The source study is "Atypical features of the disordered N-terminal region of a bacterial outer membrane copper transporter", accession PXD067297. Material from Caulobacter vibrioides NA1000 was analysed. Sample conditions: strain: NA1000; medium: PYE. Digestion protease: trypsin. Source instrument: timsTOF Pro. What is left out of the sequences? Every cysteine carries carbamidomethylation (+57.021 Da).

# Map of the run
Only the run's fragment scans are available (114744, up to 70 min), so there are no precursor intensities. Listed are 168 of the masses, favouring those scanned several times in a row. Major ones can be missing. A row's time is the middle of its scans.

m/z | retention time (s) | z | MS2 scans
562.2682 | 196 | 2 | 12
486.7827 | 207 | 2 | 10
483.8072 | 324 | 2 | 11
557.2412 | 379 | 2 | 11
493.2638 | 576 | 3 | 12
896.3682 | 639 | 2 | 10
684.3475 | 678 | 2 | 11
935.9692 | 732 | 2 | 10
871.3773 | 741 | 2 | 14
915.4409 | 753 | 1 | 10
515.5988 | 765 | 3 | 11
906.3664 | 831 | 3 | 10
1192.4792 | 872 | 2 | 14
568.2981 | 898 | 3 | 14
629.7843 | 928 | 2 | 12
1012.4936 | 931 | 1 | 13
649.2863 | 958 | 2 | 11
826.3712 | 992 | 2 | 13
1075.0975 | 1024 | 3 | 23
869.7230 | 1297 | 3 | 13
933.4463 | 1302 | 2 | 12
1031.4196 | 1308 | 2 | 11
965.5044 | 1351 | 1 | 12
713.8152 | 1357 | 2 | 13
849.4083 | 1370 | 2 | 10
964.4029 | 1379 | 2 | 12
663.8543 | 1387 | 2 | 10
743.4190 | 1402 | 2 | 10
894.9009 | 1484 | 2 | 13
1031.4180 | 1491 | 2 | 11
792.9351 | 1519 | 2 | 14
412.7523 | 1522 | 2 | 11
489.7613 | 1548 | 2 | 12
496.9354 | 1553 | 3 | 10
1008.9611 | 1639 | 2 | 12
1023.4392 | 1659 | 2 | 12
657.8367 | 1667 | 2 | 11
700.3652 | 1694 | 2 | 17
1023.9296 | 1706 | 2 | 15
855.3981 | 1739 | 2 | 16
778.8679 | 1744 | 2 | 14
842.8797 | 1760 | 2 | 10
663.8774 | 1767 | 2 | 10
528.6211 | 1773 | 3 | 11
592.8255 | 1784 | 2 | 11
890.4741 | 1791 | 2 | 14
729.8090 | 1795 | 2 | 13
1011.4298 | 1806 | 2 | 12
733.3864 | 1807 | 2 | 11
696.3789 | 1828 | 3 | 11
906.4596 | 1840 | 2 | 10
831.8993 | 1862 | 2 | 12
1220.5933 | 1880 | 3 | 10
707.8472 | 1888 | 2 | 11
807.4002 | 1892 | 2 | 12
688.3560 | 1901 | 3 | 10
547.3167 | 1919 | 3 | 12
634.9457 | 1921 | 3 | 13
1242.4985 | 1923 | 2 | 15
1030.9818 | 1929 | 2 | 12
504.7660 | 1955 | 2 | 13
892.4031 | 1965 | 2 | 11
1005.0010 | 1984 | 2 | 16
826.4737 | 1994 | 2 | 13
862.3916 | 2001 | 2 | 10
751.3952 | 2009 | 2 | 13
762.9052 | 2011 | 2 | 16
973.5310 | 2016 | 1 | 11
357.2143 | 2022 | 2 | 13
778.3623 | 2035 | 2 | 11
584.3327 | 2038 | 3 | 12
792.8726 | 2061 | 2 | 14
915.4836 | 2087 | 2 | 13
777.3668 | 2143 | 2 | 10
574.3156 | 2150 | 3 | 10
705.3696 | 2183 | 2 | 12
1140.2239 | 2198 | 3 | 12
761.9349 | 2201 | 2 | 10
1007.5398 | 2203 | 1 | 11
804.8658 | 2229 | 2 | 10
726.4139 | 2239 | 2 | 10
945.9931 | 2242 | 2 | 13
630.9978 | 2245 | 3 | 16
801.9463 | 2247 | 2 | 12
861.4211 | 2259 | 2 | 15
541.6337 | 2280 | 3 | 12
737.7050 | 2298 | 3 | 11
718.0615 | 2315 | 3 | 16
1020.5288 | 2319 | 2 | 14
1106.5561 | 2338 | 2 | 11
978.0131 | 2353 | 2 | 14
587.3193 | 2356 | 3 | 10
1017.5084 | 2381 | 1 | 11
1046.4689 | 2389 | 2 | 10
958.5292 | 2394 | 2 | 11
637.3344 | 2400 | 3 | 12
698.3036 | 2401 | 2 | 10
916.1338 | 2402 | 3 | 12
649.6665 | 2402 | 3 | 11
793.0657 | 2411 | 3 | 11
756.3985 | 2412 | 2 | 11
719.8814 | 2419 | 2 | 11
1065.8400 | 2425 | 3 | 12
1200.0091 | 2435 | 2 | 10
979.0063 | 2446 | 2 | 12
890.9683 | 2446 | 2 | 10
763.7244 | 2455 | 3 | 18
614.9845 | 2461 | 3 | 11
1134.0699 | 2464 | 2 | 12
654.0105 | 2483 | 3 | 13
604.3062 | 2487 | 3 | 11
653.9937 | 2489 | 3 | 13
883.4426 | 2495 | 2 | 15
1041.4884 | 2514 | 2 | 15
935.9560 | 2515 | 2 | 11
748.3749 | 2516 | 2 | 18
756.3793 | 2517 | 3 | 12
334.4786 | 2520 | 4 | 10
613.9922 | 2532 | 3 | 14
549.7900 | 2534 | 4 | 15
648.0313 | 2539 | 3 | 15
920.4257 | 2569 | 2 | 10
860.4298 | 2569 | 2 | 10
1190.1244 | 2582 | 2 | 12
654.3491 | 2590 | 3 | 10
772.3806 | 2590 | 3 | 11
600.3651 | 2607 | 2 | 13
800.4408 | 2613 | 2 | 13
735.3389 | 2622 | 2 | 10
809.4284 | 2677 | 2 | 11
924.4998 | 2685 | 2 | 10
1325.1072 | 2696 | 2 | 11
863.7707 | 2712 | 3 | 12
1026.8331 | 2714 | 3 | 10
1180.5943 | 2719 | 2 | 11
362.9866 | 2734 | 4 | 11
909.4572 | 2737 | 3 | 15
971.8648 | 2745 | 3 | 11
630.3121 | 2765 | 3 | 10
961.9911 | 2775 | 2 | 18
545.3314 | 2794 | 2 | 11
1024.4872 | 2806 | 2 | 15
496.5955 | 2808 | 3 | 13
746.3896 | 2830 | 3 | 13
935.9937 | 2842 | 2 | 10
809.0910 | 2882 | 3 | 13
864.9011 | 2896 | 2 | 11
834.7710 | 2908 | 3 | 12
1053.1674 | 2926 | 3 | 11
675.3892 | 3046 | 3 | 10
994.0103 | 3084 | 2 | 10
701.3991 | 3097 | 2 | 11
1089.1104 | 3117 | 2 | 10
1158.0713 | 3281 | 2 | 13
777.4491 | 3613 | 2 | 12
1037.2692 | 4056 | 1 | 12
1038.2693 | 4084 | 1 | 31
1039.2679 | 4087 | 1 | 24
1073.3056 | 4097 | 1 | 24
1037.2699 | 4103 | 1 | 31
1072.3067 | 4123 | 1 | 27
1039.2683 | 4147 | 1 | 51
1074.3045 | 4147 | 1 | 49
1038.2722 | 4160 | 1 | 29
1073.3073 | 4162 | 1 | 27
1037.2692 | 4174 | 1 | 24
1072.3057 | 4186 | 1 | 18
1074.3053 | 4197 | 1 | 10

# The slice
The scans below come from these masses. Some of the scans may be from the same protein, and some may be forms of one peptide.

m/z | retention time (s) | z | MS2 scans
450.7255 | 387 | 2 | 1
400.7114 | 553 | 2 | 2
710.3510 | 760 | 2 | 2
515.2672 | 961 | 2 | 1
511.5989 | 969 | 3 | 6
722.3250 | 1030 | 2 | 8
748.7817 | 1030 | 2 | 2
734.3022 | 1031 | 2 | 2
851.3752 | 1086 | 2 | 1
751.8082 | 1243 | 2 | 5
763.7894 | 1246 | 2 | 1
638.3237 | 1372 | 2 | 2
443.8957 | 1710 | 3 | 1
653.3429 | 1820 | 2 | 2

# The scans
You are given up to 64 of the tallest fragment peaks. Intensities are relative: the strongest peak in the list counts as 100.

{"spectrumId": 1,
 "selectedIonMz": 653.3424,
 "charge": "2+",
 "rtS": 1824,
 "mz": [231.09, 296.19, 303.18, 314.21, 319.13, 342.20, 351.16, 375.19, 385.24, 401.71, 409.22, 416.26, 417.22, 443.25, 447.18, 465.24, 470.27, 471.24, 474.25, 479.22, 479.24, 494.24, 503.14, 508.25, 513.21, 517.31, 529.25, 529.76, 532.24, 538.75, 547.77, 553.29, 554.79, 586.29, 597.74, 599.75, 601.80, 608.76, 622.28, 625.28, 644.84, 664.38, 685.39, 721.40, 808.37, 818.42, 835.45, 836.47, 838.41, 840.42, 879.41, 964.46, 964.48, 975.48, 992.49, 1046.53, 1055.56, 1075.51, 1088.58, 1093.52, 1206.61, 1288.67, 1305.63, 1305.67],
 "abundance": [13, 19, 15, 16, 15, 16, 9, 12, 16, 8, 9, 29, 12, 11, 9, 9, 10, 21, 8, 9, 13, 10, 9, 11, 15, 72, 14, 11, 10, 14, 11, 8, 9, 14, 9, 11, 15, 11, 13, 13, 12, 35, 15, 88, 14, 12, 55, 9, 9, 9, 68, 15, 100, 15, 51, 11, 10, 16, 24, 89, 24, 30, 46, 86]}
Candidates, best first:
* VLEENGFTIQR (prob. 99%)
Source protein: Aminobenzoyl-glutamate utilization protein B (CCNA_01625, A0A0H3C7W5)
Fragment annotation: y_8 (964.48), y_9 (1093.52), y_6 (721.40), precursor (1305.67), y_4 (517.31), y_7 (835.45), y_5 (664.38), y_3 (416.26), y_10 (1206.61), b_4 (471.24), y_9-H2O (1075.51), b_3 (342.20), a_3 (314.21), y_2 (303.18), y_9-NH3++ (538.75), b_6-NH3 (625.28), precursor-NH3++ (644.84), y_7-NH3 (818.42), y_7-H2O++ (409.22)

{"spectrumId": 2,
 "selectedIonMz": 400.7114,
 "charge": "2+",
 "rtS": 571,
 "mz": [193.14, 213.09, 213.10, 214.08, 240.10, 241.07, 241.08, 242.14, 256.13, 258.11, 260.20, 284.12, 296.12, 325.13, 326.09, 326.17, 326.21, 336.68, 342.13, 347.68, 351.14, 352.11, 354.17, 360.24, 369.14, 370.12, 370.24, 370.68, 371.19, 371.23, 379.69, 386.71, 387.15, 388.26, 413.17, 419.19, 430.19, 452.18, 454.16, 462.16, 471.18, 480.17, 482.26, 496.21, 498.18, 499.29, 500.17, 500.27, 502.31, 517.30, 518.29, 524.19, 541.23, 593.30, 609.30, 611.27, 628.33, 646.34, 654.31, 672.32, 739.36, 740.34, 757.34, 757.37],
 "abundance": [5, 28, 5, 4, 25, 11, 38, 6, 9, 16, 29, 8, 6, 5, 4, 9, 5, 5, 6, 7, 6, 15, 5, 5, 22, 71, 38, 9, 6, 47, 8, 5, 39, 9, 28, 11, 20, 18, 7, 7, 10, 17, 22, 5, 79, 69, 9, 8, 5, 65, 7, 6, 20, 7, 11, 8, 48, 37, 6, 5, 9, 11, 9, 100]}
Candidates, best first:
* AT[Dehydrated]EEQLK (prob. 85%)
* ATE[Dehydrated]EQLK (prob. 5%)
Source protein: Albumin (ALB, P02769, Bos taurus), a common contaminant
Fragment annotation, assuming the first: y_4-H2O (499.29), y_4 (517.30), y_5-H2O (628.33), y_3-NH3 (371.23), int. EEQ (387.15), y_3-H2O (370.24), y_5 (646.34), y_2 (260.20), b_4 (413.17), int. EEQ-H2O (369.14), b_5 (541.23), y_3 (388.26), a_3 (256.13), b_3 (284.12), y_4-NH3 (500.27), int. EQL (371.19), b_6 (654.31)

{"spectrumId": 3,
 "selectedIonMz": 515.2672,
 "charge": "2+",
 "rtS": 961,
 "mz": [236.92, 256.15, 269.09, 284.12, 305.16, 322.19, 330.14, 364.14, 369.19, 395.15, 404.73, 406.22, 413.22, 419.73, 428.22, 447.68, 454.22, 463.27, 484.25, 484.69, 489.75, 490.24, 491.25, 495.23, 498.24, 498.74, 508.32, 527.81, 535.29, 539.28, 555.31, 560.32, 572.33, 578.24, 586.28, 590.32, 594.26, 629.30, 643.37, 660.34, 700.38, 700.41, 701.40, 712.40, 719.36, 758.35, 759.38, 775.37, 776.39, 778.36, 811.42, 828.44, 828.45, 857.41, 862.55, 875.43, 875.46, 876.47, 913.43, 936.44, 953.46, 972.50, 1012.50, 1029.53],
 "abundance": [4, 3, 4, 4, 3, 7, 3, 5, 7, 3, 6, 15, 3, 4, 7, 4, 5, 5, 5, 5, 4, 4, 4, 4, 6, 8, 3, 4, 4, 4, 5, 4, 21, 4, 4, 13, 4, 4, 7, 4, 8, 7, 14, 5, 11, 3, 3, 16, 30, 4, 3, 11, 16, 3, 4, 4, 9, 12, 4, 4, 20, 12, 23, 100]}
Candidates, best first:
* SNQGAHLFR (prob. 80%)
* GPVGETNSLR (prob. 5%)
Source protein: Long-chain-fatty-acid--CoA ligase (CCNA_00993, A0A0H3C678), if the peptide is right
Fragment annotation, assuming the first: precursor (1029.53), y_4 (572.33), y_7 (828.45), y_7-NH3++ (406.22), y_6 (700.38), y_5 (643.37), y_2 (322.19), y_4-NH3 (555.31), b_6-NH3 (578.24), b_3 (330.14), y_2-NH3 (305.16), y_7-NH3 (811.42)

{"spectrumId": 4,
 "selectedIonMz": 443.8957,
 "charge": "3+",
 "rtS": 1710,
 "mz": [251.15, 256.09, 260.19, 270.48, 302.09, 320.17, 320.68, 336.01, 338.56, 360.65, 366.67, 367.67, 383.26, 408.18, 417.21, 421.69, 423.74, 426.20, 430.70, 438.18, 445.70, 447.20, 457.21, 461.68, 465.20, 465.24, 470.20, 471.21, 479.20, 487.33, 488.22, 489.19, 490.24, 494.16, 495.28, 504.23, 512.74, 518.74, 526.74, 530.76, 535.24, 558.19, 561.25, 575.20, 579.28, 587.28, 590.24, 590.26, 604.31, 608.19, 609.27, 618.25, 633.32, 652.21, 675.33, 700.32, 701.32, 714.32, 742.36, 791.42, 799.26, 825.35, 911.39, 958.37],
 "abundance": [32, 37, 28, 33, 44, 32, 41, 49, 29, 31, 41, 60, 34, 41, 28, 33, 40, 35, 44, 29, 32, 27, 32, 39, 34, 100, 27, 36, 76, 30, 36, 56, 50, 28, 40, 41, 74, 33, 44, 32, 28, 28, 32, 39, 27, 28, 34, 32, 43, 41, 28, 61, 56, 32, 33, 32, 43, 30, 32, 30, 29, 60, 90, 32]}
Candidates, best first:
* HLVDEPQNLIK with an aluminium ion in place of three protons (+23.958 Da); the site is not settled (prob. 90%)
Source protein: Albumin (ALB, P02769, Bos taurus), a common contaminant
Fragment annotation: b_4 (465.24), b_8++ (479.20), b_5 (618.25), b_7-H2O (825.35), b_9-H2O++ (526.74), b_2 (251.15), y_4 (487.33), y_2 (260.19), b_8-H2O++ (470.20)

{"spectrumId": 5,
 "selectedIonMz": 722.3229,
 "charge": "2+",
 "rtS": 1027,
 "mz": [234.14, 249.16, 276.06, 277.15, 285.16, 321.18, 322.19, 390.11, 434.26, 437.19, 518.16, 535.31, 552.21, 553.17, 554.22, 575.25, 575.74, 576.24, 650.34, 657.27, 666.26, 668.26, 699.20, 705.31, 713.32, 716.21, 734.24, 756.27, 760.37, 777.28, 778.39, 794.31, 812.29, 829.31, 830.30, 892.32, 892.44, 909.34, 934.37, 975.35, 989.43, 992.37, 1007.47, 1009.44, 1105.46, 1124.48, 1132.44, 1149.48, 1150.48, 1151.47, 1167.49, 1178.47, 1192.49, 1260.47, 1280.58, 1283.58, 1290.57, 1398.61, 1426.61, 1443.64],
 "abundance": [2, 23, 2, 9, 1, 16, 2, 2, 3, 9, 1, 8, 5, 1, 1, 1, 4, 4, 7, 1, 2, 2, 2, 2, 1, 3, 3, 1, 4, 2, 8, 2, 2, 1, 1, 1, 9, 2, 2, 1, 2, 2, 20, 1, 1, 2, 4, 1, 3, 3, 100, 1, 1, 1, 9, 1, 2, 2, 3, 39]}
Candidates, best first:
* YICDNQDTISSK (prob. 99%)
Source protein: Albumin (ALB, P02769, Bos taurus), a common contaminant
Fragment annotation: y_10 (1167.49), precursor (1443.64), a_2 (249.16), y_9 (1007.47), y_3 (321.18), y_8 (892.44), y_11 (1280.58), b_2 (277.15), b_3 (437.19), y_5 (535.31), y_7 (778.39), y_6 (650.34), b_4 (552.21), y_10-NH3++ isotope (576.24), y_10-NH3++ (575.74), y_4 (434.26), int. CD (276.06), int. CDN (390.11), b_6 (794.31), b_6-NH3 (777.28), b_5 (666.26), y_2 (234.14), b_7 (909.34), int. CDNQ (518.16), y_10-H2O++ (575.25), precursor-H2O++ (713.32), y_10-H2O (1149.48), b_9-H2O (1105.46), b_7-NH3 (892.32), b_10-H2O (1192.49)

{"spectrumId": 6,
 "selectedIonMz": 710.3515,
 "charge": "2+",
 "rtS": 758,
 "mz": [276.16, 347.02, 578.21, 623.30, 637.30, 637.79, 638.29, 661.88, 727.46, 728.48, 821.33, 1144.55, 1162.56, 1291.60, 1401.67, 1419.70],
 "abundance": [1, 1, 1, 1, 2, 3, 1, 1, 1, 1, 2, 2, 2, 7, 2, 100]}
Candidates, best first:
* KECCDKPLLEK (prob. 99%)
Source protein: Albumin (ALB, P02769, Bos taurus), a common contaminant
Fragment annotation: precursor (1419.70), y_10 (1291.60), y_10-NH3++ (637.79), y_9 (1162.56), b_10++ (637.30), b_6 (821.33), b_9 (1144.55), y_2 (276.16), b_4 (578.21)

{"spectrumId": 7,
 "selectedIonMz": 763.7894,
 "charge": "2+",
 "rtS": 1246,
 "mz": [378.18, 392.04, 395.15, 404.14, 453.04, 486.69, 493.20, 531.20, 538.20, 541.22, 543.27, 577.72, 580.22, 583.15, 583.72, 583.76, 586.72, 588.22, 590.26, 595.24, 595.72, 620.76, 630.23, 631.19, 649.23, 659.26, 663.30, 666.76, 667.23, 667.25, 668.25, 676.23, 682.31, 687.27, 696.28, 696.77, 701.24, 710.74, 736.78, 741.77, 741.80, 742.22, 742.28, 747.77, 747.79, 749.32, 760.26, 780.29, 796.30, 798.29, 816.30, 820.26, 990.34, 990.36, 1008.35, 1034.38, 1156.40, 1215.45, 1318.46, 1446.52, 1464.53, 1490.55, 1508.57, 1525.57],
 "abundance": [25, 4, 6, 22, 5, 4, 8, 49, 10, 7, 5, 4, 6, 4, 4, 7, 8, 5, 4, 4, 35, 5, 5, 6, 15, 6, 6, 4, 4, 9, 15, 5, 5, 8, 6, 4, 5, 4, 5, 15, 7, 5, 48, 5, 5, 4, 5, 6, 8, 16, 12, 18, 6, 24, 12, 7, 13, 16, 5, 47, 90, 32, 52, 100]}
Candidates, best first:
* EYEATLEECCAK plus an aluminium ion in place of three protons (+23.958 Da), site not determined (prob. 40%)
Source protein: Albumin (ALB, P02769, Bos taurus), a common contaminant, if the peptide is right
Fragment annotation: y_3 (378.18), b_3-H2O (404.14), y_6 (820.26), y_5-H2O (649.23), y_5 (667.25), y_8 (1034.38)

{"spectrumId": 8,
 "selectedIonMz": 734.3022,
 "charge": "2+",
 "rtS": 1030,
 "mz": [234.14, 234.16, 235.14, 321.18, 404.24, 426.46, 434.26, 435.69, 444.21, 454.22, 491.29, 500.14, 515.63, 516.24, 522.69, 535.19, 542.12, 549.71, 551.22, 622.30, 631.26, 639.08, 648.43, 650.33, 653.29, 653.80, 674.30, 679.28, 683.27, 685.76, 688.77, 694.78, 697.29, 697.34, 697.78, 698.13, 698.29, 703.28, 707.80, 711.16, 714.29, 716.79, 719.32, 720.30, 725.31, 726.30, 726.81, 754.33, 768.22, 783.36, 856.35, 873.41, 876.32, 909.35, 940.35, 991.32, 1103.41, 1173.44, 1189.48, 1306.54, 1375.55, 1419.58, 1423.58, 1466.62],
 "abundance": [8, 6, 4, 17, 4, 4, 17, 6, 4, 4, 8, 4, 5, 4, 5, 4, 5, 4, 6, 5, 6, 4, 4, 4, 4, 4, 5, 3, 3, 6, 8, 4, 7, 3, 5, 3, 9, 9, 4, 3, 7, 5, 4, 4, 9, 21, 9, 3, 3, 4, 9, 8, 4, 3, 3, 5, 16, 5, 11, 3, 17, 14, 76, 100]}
Candidates, best first:
* YICDNQDTISSK + an aluminium ion in place of three protons (+23.958 Da) (site open) (prob. 40%)
Source protein: Albumin (ALB, P02769, Bos taurus), a common contaminant, if the peptide is right
Fragment annotation: y_3 (321.18), y_4 (434.26), precursor-H2O++ (725.31), y_2 (234.14), y_10-H2O (1173.44), y_6 (650.33)

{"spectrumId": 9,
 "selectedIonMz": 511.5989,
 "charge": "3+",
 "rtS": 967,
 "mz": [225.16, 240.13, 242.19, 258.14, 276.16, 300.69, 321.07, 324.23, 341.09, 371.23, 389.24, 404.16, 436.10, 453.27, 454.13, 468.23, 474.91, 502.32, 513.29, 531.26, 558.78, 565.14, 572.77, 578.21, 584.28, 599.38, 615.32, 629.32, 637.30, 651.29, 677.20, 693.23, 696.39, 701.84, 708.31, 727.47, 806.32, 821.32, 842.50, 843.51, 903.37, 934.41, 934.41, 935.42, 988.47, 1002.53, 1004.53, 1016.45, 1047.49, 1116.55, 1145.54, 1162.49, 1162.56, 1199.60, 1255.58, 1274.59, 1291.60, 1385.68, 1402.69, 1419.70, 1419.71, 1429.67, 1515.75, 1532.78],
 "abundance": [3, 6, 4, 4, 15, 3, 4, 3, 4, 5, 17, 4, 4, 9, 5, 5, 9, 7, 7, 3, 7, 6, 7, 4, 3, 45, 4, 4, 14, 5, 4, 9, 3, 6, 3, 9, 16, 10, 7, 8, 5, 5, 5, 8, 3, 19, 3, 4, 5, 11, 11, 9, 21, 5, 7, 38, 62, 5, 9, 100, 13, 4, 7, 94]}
Relative to scan 6, this peptide measures about 113.09 Da heavier. Recurring here: scan 6's y_2, y_9 and y_10. Shifted by that mass: that scan's b_6 to 934.41 (b_7 here).
Candidates, best first:
* LKECCDKPLLEK (prob. 99%)
Source protein: Albumin (ALB, P02769, Bos taurus), a common contaminant
Fragment annotation: y_11 (1419.70), precursor (1532.78), y_10 (1291.60), y_5 (599.38), y_9 (1162.56), y_8 (1002.53), y_3 (389.24), b_6 (806.32), y_2 (276.16), y_10-H2O++ (637.30), y_9-NH3 (1145.54), int. PLLE (453.27), y_11-NH3 (1402.69), y_6 (727.47), b_9++ (572.77), y_4 (502.32), y_7 (842.50), int. ECCD (565.14), y_11-NH3++ (701.84), b_7 (934.41), b_3 (371.23), b_2 (242.19), b_10++ (629.32), y_2-H2O (258.14), int. KECC (578.21), int. CC (321.07), int. CDK (404.16), int. PLL (324.23), b_4 (531.26)

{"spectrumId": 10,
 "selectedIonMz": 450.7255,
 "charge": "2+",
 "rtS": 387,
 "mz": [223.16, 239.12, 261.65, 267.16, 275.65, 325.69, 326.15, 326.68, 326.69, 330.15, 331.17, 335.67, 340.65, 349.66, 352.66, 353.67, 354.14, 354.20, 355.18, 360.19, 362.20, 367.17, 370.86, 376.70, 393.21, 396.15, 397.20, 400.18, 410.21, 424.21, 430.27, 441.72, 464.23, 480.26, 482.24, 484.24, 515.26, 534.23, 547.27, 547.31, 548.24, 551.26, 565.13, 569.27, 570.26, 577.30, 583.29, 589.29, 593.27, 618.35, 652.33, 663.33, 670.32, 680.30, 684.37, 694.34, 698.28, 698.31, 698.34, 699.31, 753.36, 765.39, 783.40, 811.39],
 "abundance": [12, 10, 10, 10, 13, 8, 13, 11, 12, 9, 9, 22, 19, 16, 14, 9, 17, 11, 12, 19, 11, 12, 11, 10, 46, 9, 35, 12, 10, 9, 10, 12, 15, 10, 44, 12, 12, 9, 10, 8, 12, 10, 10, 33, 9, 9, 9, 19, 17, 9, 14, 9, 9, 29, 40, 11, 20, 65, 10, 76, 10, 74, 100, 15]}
Candidates, best first:
* DTHKSEIA (prob. 99%)
Source protein: Albumin (ALB, P02769, Bos taurus), a common contaminant
Fragment annotation: a_7 (783.40), b_6 (698.31), y_7++ (393.21), b_4 (482.24), y_6 (684.37), b_7-H2O++ (397.20), b_5 (569.27), b_6-H2O (680.30), b_6-H2O++ (340.65), b_3 (354.14), b_6++ (349.66), b_4-H2O (464.23), b_7 (811.39), a_3 (326.15), b_5-H2O (551.26), y_5 (547.31)

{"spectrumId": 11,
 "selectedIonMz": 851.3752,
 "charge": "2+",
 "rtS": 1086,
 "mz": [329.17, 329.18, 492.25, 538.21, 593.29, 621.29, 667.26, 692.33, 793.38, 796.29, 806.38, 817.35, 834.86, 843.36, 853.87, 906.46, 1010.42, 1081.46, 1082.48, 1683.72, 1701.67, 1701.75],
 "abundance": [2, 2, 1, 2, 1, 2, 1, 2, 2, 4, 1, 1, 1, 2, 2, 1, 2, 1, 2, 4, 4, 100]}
Candidates, best first:
* AKEYEATLEECCAK (prob. 99%)
Source protein: Albumin (ALB, P02769, Bos taurus), a common contaminant
Fragment annotation: precursor (1701.75), y_6 (796.29), b_5 (621.29), b_3 (329.18), y_8 (1010.42), y_4 (538.21), b_7 (793.38), b_6 (692.33), b_4 (492.25), y_5 (667.26), b_8 (906.46), y_9 (1081.46), a_5 (593.29)

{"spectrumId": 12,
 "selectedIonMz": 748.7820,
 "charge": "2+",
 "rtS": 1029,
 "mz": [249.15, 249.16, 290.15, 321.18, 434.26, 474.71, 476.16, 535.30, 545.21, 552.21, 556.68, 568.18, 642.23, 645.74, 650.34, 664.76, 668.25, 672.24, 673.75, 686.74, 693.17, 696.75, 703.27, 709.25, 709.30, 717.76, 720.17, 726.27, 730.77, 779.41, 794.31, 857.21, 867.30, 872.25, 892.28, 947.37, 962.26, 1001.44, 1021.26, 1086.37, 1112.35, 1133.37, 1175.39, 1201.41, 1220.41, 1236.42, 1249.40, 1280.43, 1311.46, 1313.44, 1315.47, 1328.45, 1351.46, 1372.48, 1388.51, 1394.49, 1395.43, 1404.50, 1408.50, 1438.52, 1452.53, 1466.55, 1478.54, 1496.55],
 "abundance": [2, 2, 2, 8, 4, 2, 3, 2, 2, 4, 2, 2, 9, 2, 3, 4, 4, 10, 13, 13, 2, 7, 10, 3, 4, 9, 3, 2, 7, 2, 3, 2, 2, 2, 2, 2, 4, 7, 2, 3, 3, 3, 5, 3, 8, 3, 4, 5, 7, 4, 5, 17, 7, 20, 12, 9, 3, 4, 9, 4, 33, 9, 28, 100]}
Candidates, best first:
* YICDNQDTISSK with an iron(III) ion in place of three protons (+52.911 Da); the site is not settled (prob. 40%)
Source protein: Albumin (ALB, P02769, Bos taurus), a common contaminant, if the peptide is right
Fragment annotation: precursor (1496.55), y_3 (321.18), y_10 (1220.41), y_11-H2O (1315.47), y_4 (434.26), b_7 (962.26), y_6 (650.34), y_5 (535.30), a_2 (249.16)

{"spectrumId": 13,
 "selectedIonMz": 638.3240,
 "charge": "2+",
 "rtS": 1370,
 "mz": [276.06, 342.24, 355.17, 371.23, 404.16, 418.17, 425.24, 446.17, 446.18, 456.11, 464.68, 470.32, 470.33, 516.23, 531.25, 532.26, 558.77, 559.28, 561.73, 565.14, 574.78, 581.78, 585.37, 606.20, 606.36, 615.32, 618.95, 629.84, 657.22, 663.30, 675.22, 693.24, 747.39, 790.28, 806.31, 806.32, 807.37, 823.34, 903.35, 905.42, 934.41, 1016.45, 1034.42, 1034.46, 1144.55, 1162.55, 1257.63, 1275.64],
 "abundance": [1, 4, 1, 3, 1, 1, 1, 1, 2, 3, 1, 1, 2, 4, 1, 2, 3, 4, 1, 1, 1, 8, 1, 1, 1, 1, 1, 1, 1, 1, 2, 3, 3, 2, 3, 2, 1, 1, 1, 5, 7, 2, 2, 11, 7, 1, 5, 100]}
Compared with scan 9, this peptide measures about 257.14 Da lighter. Shared peaks include scan 9's b_3, b_4, b_6 and b_7. Moved by the same mass: scan 9's y_5 to 342.24 (y_3 here), y_6 to 470.33 (y_4 here), y_7 to 585.37 (y_5 here), y_9 to 905.42 (y_7 here), y_10 to 1034.46 (y_8 here).
Candidates, best first:
* LKECCDKPLL (prob. 99%)
Source protein: Albumin (ALB, P02769, Bos taurus), a common contaminant
Fragment annotation: precursor (1275.64), y_8 (1034.46), y_9++ (581.78), b_9 (1144.55), b_7 (934.41), y_7 (905.42), y_3 (342.24), b_8++ (516.23), b_3 (371.23), b_6 (806.32), y_8-H2O (1016.45), y_4 (470.33), y_5 (585.37), int. CDK (404.16), int. ECCD (565.14), b_4 (531.25), y_9 (1162.55)

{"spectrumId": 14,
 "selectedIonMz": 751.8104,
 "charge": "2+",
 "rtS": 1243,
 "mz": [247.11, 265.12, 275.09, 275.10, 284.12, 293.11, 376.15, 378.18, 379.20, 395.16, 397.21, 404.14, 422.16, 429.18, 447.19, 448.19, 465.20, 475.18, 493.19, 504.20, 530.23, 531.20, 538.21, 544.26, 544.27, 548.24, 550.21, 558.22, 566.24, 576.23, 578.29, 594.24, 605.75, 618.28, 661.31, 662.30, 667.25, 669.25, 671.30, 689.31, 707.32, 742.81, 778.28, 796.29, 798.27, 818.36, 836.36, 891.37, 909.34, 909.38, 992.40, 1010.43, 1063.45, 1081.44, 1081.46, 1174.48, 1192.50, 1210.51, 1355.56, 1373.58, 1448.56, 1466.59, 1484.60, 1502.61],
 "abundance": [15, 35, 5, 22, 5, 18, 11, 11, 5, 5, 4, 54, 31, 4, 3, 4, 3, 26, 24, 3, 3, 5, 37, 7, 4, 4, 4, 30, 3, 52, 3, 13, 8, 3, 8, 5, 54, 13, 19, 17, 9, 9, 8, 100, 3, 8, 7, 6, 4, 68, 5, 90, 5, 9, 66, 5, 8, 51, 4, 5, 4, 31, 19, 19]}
Against scan 11, the neutral mass is about 199.13 Da lighter. Shared peaks include scan 11's y_4, y_5, y_6, y_8 and y_9. Moved by the same mass: scan 11's b_4 to 293.11 (b_2 here), b_5 to 422.16 (b_3 here), b_6 to 493.19 (b_4 here), b_7 to 594.24 (b_5 here), b_8 to 707.32 (b_6 here).
Candidates, best first:
* EYEATLEECCAK (prob. 99%)
Source protein: Albumin (ALB, P02769, Bos taurus), a common contaminant
Fragment annotation: y_6 (796.29), y_8 (1010.43), y_7 (909.38), y_9 (1081.46), b_3-H2O (404.14), y_5 (667.25), b_5-H2O (576.23), y_10 (1210.51), y_4 (538.21), a_2 (265.12), b_3 (422.16), b_4-H2O (475.18), b_4 (493.19), b_2-H2O (275.10), precursor (1502.61), b_2 (293.11), b_6-H2O (689.31), b_5 (594.24), y_3 (378.18), b_6 (707.32), precursor-H2O++ (742.81), y_6-H2O (778.28), y_10-H2O (1192.50), b_7-H2O (818.36), y_10++ (605.75), b_7 (836.36), y_7-H2O (891.37), y_11 (1373.58), y_9-H2O (1063.45), y_11-H2O (1355.56), a_4 (465.20), a_5 (566.24)

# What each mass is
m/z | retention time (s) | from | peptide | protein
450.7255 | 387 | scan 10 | DTHKSEIA | ALB of Bos taurus, a contaminant
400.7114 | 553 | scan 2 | AT[Dehydrated]EEQLK (site uncertain) | ALB of Bos taurus, a contaminant
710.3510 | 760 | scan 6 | KECCDKPLLEK | ALB of Bos taurus, a contaminant
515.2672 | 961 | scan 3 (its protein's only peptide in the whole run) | SNQGAHLFR (uncertain) | Long-chain-fatty-acid--CoA ligase (A0A0H3C678), if the peptide is right (rests on one peptide)
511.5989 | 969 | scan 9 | LKECCDKPLLEK | ALB of Bos taurus, a contaminant
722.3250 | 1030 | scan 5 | YICDNQDTISSK | ALB of Bos taurus, a contaminant
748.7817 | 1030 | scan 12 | YICDNQDTISSK with an iron(III) ion in place of three protons (+52.911 Da); the site is not settled (only a guess) | ALB of Bos taurus, a contaminant, if the peptide is right
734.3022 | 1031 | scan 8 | YICDNQDTISSK with an aluminium ion in place of three protons (+23.958 Da) (unlocalised) (only a guess) | ALB of Bos taurus, a contaminant, if the peptide is right
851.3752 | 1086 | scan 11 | AKEYEATLEECCAK | ALB of Bos taurus, a contaminant
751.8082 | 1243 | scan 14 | EYEATLEECCAK | ALB of Bos taurus, a contaminant
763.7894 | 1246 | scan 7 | EYEATLEECCAK with an aluminium ion in place of three protons (+23.958 Da); the site is not settled (only a guess) | ALB of Bos taurus, a contaminant, if the peptide is right
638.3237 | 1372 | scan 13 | LKECCDKPLL | ALB of Bos taurus, a contaminant
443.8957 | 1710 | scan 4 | HLVDEPQNLIK plus an aluminium ion in place of three protons (+23.958 Da), site not determined | ALB of Bos taurus, a contaminant
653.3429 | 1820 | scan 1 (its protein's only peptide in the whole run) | VLEENGFTIQR | Aminobenzoyl-glutamate utilization protein B (A0A0H3C7W5) (rests on one peptide)

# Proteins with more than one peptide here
- Scans 2, 4, 5, 6, 9, 10, 11, 13 and 14: 9 peptides of Albumin (ALB, P02769, Bos taurus), a common contaminant. These scans cover residues 25-32, 286-309, 373-386, 402-412 and 562-568 of its 607 residues. Scans 7, 8 and 12 may belong here too.